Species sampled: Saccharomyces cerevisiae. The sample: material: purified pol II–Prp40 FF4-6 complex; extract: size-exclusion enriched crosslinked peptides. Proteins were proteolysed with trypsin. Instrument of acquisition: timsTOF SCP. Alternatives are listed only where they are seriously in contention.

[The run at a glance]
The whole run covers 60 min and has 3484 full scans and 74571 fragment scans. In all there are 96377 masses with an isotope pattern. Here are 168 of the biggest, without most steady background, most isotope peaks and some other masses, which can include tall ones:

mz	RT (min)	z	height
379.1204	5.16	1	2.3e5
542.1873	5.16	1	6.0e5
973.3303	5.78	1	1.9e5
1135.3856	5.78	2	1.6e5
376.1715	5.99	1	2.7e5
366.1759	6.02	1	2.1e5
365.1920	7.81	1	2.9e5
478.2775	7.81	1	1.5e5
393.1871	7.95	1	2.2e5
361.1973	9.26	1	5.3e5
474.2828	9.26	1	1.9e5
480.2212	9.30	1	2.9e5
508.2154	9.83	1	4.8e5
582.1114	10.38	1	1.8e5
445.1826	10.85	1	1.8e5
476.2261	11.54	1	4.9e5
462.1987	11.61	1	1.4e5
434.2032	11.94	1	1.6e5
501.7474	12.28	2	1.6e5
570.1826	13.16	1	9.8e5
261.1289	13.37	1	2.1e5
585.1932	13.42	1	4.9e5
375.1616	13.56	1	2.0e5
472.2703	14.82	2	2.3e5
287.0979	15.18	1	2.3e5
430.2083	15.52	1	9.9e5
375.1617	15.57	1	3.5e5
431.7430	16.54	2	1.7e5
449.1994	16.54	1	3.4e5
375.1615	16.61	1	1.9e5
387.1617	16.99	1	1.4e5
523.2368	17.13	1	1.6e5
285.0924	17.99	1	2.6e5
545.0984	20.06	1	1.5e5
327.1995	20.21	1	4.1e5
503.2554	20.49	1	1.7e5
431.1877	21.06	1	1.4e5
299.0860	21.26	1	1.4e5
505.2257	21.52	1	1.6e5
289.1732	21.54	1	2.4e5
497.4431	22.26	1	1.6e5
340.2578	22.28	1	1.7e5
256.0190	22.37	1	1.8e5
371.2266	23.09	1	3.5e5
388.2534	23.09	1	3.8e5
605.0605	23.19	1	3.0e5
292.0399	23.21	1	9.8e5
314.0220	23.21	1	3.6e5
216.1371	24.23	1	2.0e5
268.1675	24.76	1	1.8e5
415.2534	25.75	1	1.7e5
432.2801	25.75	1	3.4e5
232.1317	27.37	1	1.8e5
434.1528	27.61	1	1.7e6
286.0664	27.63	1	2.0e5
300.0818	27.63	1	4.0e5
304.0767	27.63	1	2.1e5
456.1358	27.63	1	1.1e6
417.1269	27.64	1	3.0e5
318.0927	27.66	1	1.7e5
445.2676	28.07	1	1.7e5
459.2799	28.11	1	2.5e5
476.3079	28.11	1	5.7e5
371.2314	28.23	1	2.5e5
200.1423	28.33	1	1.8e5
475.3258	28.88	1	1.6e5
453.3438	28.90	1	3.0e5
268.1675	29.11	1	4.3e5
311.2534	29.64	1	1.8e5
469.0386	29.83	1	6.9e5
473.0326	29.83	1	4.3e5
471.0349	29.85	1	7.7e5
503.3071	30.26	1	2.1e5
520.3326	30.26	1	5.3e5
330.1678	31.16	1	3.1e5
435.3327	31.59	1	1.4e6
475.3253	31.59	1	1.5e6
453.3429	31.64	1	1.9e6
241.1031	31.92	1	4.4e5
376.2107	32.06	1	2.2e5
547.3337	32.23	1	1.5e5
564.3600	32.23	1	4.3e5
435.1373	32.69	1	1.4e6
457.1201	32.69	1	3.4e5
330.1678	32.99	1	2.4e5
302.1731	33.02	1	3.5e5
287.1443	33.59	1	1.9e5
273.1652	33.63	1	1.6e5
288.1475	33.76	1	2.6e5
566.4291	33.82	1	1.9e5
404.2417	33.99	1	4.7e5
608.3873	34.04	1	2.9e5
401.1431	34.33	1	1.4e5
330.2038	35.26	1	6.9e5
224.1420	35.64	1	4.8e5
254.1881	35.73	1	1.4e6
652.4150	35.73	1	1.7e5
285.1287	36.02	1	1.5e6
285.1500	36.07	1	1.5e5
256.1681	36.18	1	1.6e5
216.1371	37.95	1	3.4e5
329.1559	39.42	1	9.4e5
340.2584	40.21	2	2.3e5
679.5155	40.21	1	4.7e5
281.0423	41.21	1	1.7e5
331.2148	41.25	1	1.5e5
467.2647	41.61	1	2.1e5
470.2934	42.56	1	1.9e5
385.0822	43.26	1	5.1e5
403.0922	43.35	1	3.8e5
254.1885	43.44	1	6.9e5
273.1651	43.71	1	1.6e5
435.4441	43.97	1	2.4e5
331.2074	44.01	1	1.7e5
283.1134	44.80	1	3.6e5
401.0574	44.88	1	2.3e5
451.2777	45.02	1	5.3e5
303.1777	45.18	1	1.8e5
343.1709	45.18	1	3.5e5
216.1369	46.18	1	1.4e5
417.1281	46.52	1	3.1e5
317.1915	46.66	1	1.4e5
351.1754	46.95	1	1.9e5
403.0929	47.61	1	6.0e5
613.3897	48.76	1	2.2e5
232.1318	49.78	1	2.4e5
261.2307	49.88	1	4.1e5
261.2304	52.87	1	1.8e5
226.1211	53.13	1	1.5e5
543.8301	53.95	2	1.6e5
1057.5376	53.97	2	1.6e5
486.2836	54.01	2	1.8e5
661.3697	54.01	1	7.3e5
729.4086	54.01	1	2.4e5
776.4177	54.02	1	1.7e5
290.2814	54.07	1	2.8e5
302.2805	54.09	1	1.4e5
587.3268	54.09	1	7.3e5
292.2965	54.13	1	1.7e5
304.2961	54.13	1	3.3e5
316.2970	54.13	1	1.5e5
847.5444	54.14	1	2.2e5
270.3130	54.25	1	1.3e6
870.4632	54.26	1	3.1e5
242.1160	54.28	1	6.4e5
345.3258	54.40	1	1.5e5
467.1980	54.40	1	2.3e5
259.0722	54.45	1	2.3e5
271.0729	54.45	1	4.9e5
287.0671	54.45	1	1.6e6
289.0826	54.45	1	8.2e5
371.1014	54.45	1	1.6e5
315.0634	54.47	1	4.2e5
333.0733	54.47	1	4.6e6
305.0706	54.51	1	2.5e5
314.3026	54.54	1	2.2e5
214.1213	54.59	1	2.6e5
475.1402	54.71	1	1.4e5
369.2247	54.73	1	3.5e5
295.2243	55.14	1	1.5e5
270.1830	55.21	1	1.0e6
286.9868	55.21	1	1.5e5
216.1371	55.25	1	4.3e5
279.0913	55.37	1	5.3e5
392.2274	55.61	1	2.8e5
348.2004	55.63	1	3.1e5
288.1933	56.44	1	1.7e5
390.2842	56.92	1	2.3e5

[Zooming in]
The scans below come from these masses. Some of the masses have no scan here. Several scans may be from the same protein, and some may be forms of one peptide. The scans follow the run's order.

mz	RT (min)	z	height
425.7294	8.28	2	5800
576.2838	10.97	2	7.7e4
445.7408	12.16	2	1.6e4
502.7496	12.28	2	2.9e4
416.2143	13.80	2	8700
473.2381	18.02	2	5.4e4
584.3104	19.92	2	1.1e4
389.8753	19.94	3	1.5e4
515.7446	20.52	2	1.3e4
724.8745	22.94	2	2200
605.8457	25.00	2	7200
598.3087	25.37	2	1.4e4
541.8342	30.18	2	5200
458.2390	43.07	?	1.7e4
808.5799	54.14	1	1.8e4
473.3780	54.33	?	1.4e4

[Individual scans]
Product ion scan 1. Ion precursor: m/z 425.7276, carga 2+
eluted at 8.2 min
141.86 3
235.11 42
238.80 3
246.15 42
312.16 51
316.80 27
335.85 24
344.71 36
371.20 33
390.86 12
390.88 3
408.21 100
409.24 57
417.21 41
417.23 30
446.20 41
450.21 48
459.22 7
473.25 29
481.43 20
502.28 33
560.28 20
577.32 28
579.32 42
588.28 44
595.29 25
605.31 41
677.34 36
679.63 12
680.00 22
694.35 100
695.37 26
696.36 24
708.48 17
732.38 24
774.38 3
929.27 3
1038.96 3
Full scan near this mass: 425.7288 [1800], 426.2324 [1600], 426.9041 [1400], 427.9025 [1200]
Proposed peptide: not identified

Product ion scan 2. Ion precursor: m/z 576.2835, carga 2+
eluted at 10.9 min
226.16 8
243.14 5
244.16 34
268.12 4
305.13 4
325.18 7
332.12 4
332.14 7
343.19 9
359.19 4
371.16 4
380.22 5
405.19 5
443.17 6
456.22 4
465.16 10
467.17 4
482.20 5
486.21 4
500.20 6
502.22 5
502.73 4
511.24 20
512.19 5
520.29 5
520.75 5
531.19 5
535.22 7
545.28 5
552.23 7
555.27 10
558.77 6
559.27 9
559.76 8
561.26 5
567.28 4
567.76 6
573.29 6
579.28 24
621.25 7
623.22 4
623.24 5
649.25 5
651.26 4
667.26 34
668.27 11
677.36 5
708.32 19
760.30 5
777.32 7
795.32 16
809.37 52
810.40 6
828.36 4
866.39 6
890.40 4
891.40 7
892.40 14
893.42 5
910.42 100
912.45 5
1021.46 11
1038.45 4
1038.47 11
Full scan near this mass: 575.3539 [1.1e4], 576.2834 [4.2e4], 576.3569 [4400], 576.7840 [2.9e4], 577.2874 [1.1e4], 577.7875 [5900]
Proposed peptide: IQTTEGYDPK
Estimated probability: 0.99
Competing matches: none
Protein: DNA-directed RNA polymerase II subunit RPB11 (RPB11, P38902)
Peak labels:
226.16 8 unknown
243.14 5 unknown
244.16 34 y2
268.12 4 unknown
305.13 4 unknown
325.18 7 b3-H2O
332.12 4 unknown
332.14 7 internal TTE
343.19 9 b3
359.19 4 y3
371.16 4 unknown
380.22 5 unknown
405.19 5 y7++
443.17 6 unknown
456.22 4 unknown
465.16 10 internal EGYD
467.17 4 unknown
482.20 5 unknown
486.21 4 unknown
500.20 6 unknown
502.22 5 unknown
502.73 4 unknown
511.24 20 unknown
512.19 5 unknown
520.29 5 unknown
520.75 5 unknown
531.19 5 unknown
535.22 7 unknown
545.28 5 unknown
552.23 7 unknown
555.27 10 b5-H2O
558.77 6 unknown
559.27 9 unknown
559.76 8 unknown
561.26 5 y5-H2O
567.28 4 precursor-H2O++
567.76 6 precursor-NH3++
573.29 6 b5
579.28 24 y5
621.25 7 unknown
623.22 4 unknown
623.24 5 unknown
649.25 5 unknown
651.26 4 unknown
667.26 34 unknown
668.27 11 unknown
677.36 5 unknown
708.32 19 y6
760.30 5 unknown
777.32 7 unknown
795.32 16 unknown
809.37 52 y7
810.40 6 unknown
828.36 4 unknown
866.39 6 unknown
890.40 4 b8-H2O
891.40 7 unknown
892.40 14 y8-H2O
893.42 5 unknown
910.42 100 y8
912.45 5 unknown
1021.46 11 y9-NH3
1038.45 4 unknown
1038.47 11 y9

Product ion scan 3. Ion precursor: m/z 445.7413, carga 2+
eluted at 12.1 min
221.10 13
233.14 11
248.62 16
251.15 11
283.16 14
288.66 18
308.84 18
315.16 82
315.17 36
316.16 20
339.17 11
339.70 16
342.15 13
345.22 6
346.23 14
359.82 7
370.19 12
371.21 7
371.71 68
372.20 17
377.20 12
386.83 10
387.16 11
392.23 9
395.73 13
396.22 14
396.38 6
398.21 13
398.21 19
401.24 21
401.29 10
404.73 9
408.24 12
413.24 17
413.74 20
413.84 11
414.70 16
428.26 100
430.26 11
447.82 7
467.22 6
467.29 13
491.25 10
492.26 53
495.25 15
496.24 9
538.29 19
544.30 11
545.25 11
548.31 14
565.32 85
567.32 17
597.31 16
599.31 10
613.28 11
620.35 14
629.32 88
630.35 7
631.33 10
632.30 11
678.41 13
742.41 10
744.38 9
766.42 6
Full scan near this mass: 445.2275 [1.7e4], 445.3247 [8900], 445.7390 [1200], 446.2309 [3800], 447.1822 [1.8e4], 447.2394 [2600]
Proposed peptide: FLHM[+15.9949]LGR at M+1
Estimated probability: 0.90
Competing matches: none
Protein: Pre-mRNA-processing protein PRP40 (PRP40, P33203)
Peak labels:
221.10 13 unknown
233.14 11 unknown
248.62 16 unknown
251.15 11 unknown
283.16 14 y5-CH4SO++
288.66 18 unknown
308.84 18 unknown
315.16 82 y5++
315.17 36 unknown
316.16 20 unknown
339.17 11 unknown
339.70 16 y6-CH4SO++
342.15 13 unknown
345.22 6 y3
346.23 14 unknown
359.82 7 unknown
370.19 12 unknown
371.21 7 unknown
371.71 68 y6++
372.20 17 unknown
377.20 12 unknown
386.83 10 unknown
387.16 11 unknown
392.23 9 unknown
395.73 13 unknown
396.22 14 unknown
396.38 6 unknown
398.21 13 unknown
398.21 19 b3
401.24 21 unknown
401.29 10 unknown
404.73 9 unknown
408.24 12 unknown
413.24 17 precursor-CH4SO++
413.74 20 precursor-CH4SO++ isotope
413.84 11 unknown
414.70 16 unknown
428.26 100 y4-CH4SO
430.26 11 unknown
447.82 7 unknown
467.22 6 unknown
467.29 13 unknown
491.25 10 unknown
492.26 53 y4
495.25 15 unknown
496.24 9 unknown
538.29 19 unknown
544.30 11 unknown
545.25 11 b4
548.31 14 unknown
565.32 85 y5-CH4SO
567.32 17 unknown
597.31 16 unknown
599.31 10 unknown
613.28 11 unknown
620.35 14 unknown
629.32 88 y5
630.35 7 unknown
631.33 10 unknown
632.30 11 unknown
678.41 13 y6-CH4SO
742.41 10 y6
744.38 9 unknown
766.42 6 unknown

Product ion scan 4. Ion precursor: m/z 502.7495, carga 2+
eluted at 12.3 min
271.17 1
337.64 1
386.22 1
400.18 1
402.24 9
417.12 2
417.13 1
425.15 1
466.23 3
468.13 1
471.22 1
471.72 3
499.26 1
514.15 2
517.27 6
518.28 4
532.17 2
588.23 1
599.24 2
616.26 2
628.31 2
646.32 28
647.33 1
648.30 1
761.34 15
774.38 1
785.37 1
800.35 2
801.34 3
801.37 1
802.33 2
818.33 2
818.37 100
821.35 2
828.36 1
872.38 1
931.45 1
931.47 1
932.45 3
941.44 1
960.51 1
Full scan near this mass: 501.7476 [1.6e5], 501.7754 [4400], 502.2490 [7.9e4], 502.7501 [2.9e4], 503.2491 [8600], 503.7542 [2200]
Proposed peptide: ALGDEDNIR at M+2
Estimated probability: 0.99
Competing matches: none
Protein: Pre-mRNA-processing protein PRP40 (PRP40, P33203)
Peak labels:
271.17 1 y2-NH3
337.64 1 unknown
386.22 1 unknown
400.18 1 unknown
402.24 9 y3
417.12 2 internal GDED
417.13 1 unknown
425.15 1 unknown
466.23 3 y8++
468.13 1 unknown
471.22 1 unknown
471.72 3 unknown
499.26 1 y4-H2O
514.15 2 unknown
517.27 6 y4
518.28 4 unknown
532.17 2 unknown
588.23 1 unknown
599.24 2 unknown
616.26 2 unknown
628.31 2 y5-H2O
646.32 28 y5
647.33 1 unknown
648.30 1 unknown
761.34 15 y6
774.38 1 unknown
785.37 1 unknown
800.35 2 y7-H2O
801.34 3 y7-NH3
801.37 1 unknown
802.33 2 unknown
818.33 2 unknown
818.37 100 y7
821.35 2 unknown
828.36 1 b8
872.38 1 unknown
931.45 1 y8
931.47 1 unknown
932.45 3 y8 isotope
941.44 1 unknown
960.51 1 unknown

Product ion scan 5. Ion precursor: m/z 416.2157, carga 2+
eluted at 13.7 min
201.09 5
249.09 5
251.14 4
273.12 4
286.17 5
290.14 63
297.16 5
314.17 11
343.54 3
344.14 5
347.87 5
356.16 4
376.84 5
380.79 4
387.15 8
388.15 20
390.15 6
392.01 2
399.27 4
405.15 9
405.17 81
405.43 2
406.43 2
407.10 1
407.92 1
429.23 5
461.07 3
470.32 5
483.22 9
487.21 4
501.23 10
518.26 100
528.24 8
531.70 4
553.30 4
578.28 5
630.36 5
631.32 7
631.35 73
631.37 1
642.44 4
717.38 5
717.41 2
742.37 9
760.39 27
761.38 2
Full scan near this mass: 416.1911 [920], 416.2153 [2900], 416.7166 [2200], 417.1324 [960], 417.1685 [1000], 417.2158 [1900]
Proposed peptide: AELLN[+0.9840]DR
Estimated probability: 0.99
Competing matches: none
Protein: DNA-directed RNA polymerase II subunit RPB11 (RPB11, P38902)
Peak labels:
201.09 5 b2
249.09 5 unknown
251.14 4 unknown
273.12 4 y2-NH3
286.17 5 unknown
290.14 63 y2
297.16 5 unknown
314.17 11 b3
343.54 3 unknown
344.14 5 unknown
347.87 5 unknown
356.16 4 unknown
376.84 5 unknown
380.79 4 unknown
387.15 8 y3-H2O
388.15 20 y3-NH3
390.15 6 unknown
392.01 2 unknown
399.27 4 unknown
405.15 9 unknown
405.17 81 y3
405.43 2 unknown
406.43 2 unknown
407.10 1 unknown
407.92 1 unknown
429.23 5 unknown
461.07 3 unknown
470.32 5 unknown
483.22 9 unknown
487.21 4 unknown
501.23 10 y4-NH3
518.26 100 y4
528.24 8 unknown
531.70 4 unknown
553.30 4 unknown
578.28 5 unknown
630.36 5 unknown
631.32 7 unknown
631.35 73 y5
631.37 1 unknown
642.44 4 unknown
717.38 5 unknown
717.41 2 unknown
742.37 9 y6-H2O
760.39 27 y6
761.38 2 unknown

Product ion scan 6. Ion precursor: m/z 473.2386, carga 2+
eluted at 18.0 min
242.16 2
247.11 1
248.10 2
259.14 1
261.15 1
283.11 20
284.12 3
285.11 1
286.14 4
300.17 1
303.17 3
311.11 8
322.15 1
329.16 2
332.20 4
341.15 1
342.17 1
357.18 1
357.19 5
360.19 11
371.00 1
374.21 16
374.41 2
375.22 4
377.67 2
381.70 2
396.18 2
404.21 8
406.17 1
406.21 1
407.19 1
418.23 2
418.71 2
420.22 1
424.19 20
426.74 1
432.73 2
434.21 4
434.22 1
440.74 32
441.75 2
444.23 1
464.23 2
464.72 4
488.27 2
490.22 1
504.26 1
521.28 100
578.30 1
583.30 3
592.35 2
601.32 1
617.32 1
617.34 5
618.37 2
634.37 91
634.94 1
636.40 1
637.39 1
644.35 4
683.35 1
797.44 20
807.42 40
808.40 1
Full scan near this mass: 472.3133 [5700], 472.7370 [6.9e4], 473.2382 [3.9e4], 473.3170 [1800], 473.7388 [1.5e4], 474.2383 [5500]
Proposed peptide: M[+15.9949]YIFAQR at M+1
Estimated probability: 0.99
Competing matches: none
Protein: Pre-mRNA-processing protein PRP40 (PRP40, P33203)
Peak labels:
242.16 2 unknown
247.11 1 unknown
248.10 2 unknown
259.14 1 unknown
261.15 1 unknown
283.11 20 a2
284.12 3 unknown
285.11 1 unknown
286.14 4 unknown
300.17 1 unknown
303.17 3 y2
311.11 8 b2
322.15 1 unknown
329.16 2 unknown
332.20 4 internal IFA
341.15 1 unknown
342.17 1 unknown
357.18 1 unknown
357.19 5 y3-NH3
360.19 11 b3-CH4SO
371.00 1 unknown
374.21 16 y3
374.41 2 unknown
375.22 4 unknown
377.67 2 unknown
381.70 2 unknown
396.18 2 unknown
404.21 8 unknown
406.17 1 b3-H2O
406.21 1 unknown
407.19 1 unknown
418.23 2 unknown
418.71 2 unknown
420.22 1 unknown
424.19 20 b3
426.74 1 unknown
432.73 2 unknown
434.21 4 unknown
434.22 1 unknown
440.74 32 precursor-CH4SO++
441.75 2 unknown
444.23 1 unknown
464.23 2 precursor-NH3++
464.72 4 unknown
488.27 2 unknown
490.22 1 unknown
504.26 1 y4-NH3
521.28 100 y4
578.30 1 b5-CH4SO
583.30 3 unknown
592.35 2 unknown
601.32 1 unknown
617.32 1 unknown
617.34 5 y5-NH3
618.37 2 unknown
634.37 91 y5
634.94 1 unknown
636.40 1 unknown
637.39 1 unknown
644.35 4 unknown
683.35 1 unknown
797.44 20 y6
807.42 40 unknown
808.40 1 unknown

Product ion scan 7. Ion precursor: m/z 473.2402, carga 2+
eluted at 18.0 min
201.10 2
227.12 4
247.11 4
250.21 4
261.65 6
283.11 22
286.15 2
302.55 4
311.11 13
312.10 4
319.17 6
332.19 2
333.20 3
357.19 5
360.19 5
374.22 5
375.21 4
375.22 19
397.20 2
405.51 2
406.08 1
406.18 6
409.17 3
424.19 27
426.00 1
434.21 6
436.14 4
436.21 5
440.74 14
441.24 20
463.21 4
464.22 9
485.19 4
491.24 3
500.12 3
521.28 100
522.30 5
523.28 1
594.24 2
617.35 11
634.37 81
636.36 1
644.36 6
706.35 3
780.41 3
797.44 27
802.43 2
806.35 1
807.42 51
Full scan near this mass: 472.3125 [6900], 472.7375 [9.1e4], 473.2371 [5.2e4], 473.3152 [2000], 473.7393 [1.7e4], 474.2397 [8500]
Proposed peptide: M[+15.9949]YIFAQR at M+1
Estimated probability: 0.98
Competing matches: none
Protein: Pre-mRNA-processing protein PRP40 (PRP40, P33203)
Peak labels:
201.10 2 unknown
227.12 4 unknown
247.11 4 b2-CH4SO
250.21 4 unknown
261.65 6 unknown
283.11 22 a2
286.15 2 y2-NH3
302.55 4 unknown
311.11 13 b2
312.10 4 unknown
319.17 6 unknown
332.19 2 unknown
333.20 3 unknown
357.19 5 y3-NH3
360.19 5 unknown
374.22 5 y3
375.21 4 unknown
375.22 19 unknown
397.20 2 unknown
405.51 2 unknown
406.08 1 unknown
406.18 6 b3-H2O
409.17 3 unknown
424.19 27 b3
426.00 1 unknown
434.21 6 unknown
436.14 4 unknown
436.21 5 unknown
440.74 14 precursor-CH4SO++
441.24 20 precursor-CH4SO++ isotope
463.21 4 unknown
464.22 9 precursor-NH3++
485.19 4 unknown
491.24 3 unknown
500.12 3 unknown
521.28 100 y4
522.30 5 unknown
523.28 1 unknown
594.24 2 unknown
617.35 11 y5-NH3
634.37 81 y5
636.36 1 unknown
644.36 6 unknown
706.35 3 b6-CH4SO
780.41 3 y6-NH3
797.44 27 y6
802.43 2 unknown
806.35 1 unknown
807.42 51 unknown

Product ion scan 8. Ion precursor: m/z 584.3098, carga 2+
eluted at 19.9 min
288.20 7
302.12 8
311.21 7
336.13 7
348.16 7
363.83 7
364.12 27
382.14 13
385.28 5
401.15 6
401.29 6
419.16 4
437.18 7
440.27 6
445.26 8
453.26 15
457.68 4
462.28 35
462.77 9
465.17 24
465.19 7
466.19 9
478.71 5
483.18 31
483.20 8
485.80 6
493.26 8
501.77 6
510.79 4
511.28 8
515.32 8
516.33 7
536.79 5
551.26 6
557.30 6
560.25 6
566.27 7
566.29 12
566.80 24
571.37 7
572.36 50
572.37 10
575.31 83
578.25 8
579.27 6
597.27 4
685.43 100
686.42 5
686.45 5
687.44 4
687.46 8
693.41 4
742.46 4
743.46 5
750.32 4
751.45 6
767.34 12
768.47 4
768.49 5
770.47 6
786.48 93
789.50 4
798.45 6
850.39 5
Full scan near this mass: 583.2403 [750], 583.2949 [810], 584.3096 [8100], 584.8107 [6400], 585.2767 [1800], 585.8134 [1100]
Proposed peptide: EDHTLGNLIR
Estimated probability: 0.99
Competing matches: none
Protein: DNA-directed RNA polymerase II subunit RPB11 (RPB11, P38902)
Peak labels:
288.20 7 y2
302.12 8 unknown
311.21 7 unknown
336.13 7 unknown
348.16 7 unknown
363.83 7 unknown
364.12 27 b3-H2O
382.14 13 b3
385.28 5 unknown
401.15 6 unknown
401.29 6 y3
419.16 4 unknown
437.18 7 unknown
440.27 6 unknown
445.26 8 unknown
453.26 15 y8-H2O++
457.68 4 unknown
462.28 35 y8++
462.77 9 unknown
465.17 24 b4-H2O
465.19 7 unknown
466.19 9 unknown
478.71 5 unknown
483.18 31 b4
483.20 8 unknown
485.80 6 unknown
493.26 8 unknown
501.77 6 unknown
510.79 4 y9-H2O++
511.28 8 y9-NH3++
515.32 8 unknown
516.33 7 unknown
536.79 5 unknown
551.26 6 unknown
557.30 6 unknown
560.25 6 unknown
566.27 7 unknown
566.29 12 unknown
566.80 24 unknown
571.37 7 unknown
572.36 50 y5
572.37 10 unknown
575.31 83 precursor-H2O++
578.25 8 b5-H2O
579.27 6 unknown
597.27 4 unknown
685.43 100 y6
686.42 5 unknown
686.45 5 unknown
687.44 4 unknown
687.46 8 unknown
693.41 4 unknown
742.46 4 unknown
743.46 5 unknown
750.32 4 unknown
751.45 6 unknown
767.34 12 b7
768.47 4 y7-H2O
768.49 5 unknown
770.47 6 unknown
786.48 93 y7
789.50 4 unknown
798.45 6 unknown
850.39 5 unknown

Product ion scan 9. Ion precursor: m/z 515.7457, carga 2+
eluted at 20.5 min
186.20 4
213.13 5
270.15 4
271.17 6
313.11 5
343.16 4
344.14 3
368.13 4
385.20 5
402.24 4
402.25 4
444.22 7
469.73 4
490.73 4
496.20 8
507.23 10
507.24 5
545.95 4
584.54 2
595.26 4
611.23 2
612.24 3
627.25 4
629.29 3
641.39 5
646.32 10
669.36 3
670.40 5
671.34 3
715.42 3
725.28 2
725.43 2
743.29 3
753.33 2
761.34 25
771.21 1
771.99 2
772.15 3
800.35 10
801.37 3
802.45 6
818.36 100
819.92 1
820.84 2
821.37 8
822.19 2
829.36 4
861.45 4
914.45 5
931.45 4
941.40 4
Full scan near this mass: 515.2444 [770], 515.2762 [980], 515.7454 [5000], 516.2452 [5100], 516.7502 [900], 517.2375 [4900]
Proposed peptide: [+27.9949]-ALGDEDNIR
Estimated probability: 0.85
Competing matches: none
Protein: Pre-mRNA-processing protein PRP40 (PRP40, P33203)
Peak labels:
186.20 4 unknown
213.13 5 b2
270.15 4 b3
271.17 6 y2-NH3
313.11 5 unknown
343.16 4 internal DNI
344.14 3 unknown
368.13 4 unknown
385.20 5 unknown
402.24 4 unknown
402.25 4 y3
444.22 7 unknown
469.73 4 unknown
490.73 4 unknown
496.20 8 b5-H2O
507.23 10 precursor-NH3++
507.24 5 unknown
545.95 4 unknown
584.54 2 unknown
595.26 4 unknown
611.23 2 b6-H2O
612.24 3 unknown
627.25 4 unknown
629.29 3 y5-NH3
641.39 5 unknown
646.32 10 y5
669.36 3 unknown
670.40 5 unknown
671.34 3 unknown
715.42 3 unknown
725.28 2 b7-H2O
725.43 2 unknown
743.29 3 b7
753.33 2 unknown
761.34 25 y6
771.21 1 unknown
771.99 2 unknown
772.15 3 unknown
800.35 10 y7-H2O
801.37 3 unknown
802.45 6 unknown
818.36 100 y7
819.92 1 unknown
820.84 2 unknown
821.37 8 unknown
822.19 2 unknown
829.36 4 unknown
861.45 4 unknown
914.45 5 y8-NH3
931.45 4 y8
941.40 4 unknown

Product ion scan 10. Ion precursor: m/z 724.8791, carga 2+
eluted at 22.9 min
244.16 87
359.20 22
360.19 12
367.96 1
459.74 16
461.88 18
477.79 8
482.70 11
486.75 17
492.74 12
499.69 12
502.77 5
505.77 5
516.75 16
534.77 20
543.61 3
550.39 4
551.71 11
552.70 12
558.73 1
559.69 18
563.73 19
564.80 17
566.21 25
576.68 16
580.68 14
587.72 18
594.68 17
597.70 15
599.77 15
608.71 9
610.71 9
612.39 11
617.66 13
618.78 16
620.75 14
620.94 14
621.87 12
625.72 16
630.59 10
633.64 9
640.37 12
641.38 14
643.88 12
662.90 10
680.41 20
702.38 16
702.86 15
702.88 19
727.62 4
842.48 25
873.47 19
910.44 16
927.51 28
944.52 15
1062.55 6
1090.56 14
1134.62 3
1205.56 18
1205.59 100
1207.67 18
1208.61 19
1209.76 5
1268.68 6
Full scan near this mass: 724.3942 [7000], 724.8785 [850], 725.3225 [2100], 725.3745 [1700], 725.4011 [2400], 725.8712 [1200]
Proposed peptide: no reliable match

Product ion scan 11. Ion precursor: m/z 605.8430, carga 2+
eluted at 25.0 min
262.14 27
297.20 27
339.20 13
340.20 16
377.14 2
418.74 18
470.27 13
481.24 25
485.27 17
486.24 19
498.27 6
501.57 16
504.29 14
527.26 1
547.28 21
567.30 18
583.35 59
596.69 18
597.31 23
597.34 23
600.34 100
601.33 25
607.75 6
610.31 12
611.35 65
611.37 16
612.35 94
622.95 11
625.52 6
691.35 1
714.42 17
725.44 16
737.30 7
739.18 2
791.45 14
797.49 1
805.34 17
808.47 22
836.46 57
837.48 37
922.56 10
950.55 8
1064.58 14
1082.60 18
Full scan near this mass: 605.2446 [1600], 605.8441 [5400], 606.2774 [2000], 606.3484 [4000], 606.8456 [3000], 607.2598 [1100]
Proposed peptide: [+27.9949]-RIEAIPQIDK
Estimated probability: 0.40
Competing matches: none
Protein: Glutathione S-transferase class-mu 26 kDa isozyme (P08515, Schistosoma japonicum), if the peptide is right
Peak labels:
262.14 27 y2
297.20 27 unknown
339.20 13 unknown
340.20 16 unknown
377.14 2 unknown
418.74 18 b7++
470.27 13 a4
481.24 25 b4-NH3
485.27 17 y4-H2O
486.24 19 unknown
498.27 6 b4
501.57 16 unknown
504.29 14 unknown
527.26 1 unknown
547.28 21 unknown
567.30 18 unknown
583.35 59 a5
596.69 18 unknown
597.31 23 unknown
597.34 23 precursor-NH3++
600.34 100 y5
601.33 25 unknown
607.75 6 unknown
610.31 12 unknown
611.35 65 b5
611.37 16 unknown
612.35 94 unknown
622.95 11 unknown
625.52 6 unknown
691.35 1 unknown
714.42 17 unknown
725.44 16 unknown
737.30 7 unknown
739.18 2 unknown
791.45 14 unknown
797.49 1 unknown
805.34 17 unknown
808.47 22 a7
836.46 57 b7
837.48 37 unknown
922.56 10 unknown
950.55 8 unknown
1064.58 14 b9
1082.60 18 unknown

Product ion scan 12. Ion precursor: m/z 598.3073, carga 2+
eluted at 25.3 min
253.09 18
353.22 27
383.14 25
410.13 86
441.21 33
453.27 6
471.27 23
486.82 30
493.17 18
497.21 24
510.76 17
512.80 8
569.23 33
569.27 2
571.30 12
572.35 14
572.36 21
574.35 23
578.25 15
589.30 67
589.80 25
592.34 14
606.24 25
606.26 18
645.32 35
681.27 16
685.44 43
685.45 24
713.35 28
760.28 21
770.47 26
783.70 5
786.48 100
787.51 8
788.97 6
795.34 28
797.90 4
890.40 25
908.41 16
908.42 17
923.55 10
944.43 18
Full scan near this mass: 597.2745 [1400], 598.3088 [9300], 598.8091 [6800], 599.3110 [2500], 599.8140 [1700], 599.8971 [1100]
Against scan 8, the neutral mass is about 28.00 Da heavier. Recurring here: that scan's y5, y6 and y7. Shifted by that mass: scan 8's b3 to 410.13.
Proposed peptide: [+27.9949]-EDHTLGNLIR
Estimated probability: 0.85
Competing matches: none
Protein: DNA-directed RNA polymerase II subunit RPB11 (RPB11, P38902)
Peak labels:
253.09 18 unknown
353.22 27 unknown
383.14 25 unknown
410.13 86 b3
441.21 33 unknown
453.27 6 y8-H2O++
471.27 23 unknown
486.82 30 unknown
493.17 18 b4-H2O
497.21 24 unknown
510.76 17 unknown
512.80 8 unknown
569.23 33 unknown
569.27 2 unknown
571.30 12 unknown
572.35 14 y5
572.36 21 unknown
574.35 23 unknown
578.25 15 unknown
589.30 67 precursor-H2O++
589.80 25 precursor-NH3++
592.34 14 unknown
606.24 25 unknown
606.26 18 unknown
645.32 35 unknown
681.27 16 unknown
685.44 43 y6
685.45 24 unknown
713.35 28 unknown
760.28 21 unknown
770.47 26 unknown
783.70 5 unknown
786.48 100 y7
787.51 8 unknown
788.97 6 unknown
795.34 28 unknown
797.90 4 unknown
890.40 25 b8-H2O
908.41 16 b8
908.42 17 unknown
923.55 10 y8
944.43 18 unknown

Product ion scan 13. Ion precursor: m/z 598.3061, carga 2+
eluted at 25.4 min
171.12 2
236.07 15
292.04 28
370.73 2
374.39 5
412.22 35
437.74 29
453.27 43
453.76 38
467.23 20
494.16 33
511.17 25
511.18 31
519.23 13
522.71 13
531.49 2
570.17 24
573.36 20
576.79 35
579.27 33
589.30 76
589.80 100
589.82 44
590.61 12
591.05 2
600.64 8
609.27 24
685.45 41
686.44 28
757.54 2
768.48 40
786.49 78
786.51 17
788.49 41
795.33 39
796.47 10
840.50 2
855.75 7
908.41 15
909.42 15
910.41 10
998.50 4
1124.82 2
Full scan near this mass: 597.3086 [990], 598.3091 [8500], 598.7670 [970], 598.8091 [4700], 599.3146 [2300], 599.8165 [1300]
Proposed peptide: none found

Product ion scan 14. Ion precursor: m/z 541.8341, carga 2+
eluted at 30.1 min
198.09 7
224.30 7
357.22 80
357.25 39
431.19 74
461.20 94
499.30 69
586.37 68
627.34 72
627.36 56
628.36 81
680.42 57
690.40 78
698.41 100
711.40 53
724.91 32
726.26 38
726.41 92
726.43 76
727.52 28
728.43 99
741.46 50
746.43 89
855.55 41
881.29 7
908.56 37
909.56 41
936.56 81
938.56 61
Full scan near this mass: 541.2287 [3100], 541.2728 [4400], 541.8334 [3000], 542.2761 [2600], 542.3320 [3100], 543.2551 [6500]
Proposed peptide: [+27.9949]-SLLREVPIK
Estimated probability: 0.85
Competing matches: none
Protein: Pre-mRNA-processing protein PRP40 (PRP40, P33203)
Peak labels:
198.09 7 unknown
224.30 7 unknown
357.22 80 unknown
357.25 39 y3
431.19 74 unknown
461.20 94 unknown
499.30 69 unknown
586.37 68 unknown
627.34 72 b5
627.36 56 unknown
628.36 81 unknown
680.42 57 unknown
690.40 78 unknown
698.41 100 a6
711.40 53 unknown
724.91 32 unknown
726.26 38 unknown
726.41 92 b6
726.43 76 unknown
727.52 28 unknown
728.43 99 unknown
741.46 50 y6
746.43 89 unknown
855.55 41 unknown
881.29 7 unknown
908.56 37 unknown
909.56 41 unknown
936.56 81 b8
938.56 61 unknown

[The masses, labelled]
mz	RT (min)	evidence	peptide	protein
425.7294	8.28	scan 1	unknown	-
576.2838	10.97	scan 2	IQTTEGYDPK	RPB11
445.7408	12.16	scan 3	FLHM[+15.9949]LGR at M+1	PRP40
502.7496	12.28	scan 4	ALGDEDNIR at M+2	PRP40
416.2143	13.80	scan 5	AELLN[+0.9840]DR	RPB11
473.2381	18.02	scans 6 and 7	M[+15.9949]YIFAQR at M+1	PRP40
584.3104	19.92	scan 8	EDHTLGNLIR	RPB11
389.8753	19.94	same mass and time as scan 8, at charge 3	EDHTLGNLIR	RPB11
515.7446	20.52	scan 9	[+27.9949]-ALGDEDNIR	PRP40
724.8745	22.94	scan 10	unknown	-
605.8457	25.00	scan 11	[+27.9949]-RIEAIPQIDK (only a guess)	Glutathione S-transferase class-mu 26 kDa isozyme (P08515), if the peptide is right
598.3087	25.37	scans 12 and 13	[+27.9949]-EDHTLGNLIR	RPB11
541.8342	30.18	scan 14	[+27.9949]-SLLREVPIK	PRP40
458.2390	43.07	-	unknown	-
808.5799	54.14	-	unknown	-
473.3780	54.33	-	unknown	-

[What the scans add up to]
- Scans 2, 5, 8 and 12: 3 peptides of DNA-directed RNA polymerase II subunit RPB11 (RPB11, P38902). These scans cover residues 38-54 and 75-84 of its 120 residues.
- Scans 3, 4, 6, 7, 9 and 14: 4 peptides of Pre-mRNA-processing protein PRP40 (PRP40, P33203). These scans cover residues 364-372, 392-398, 416-422 and 534-542 of its 583 residues.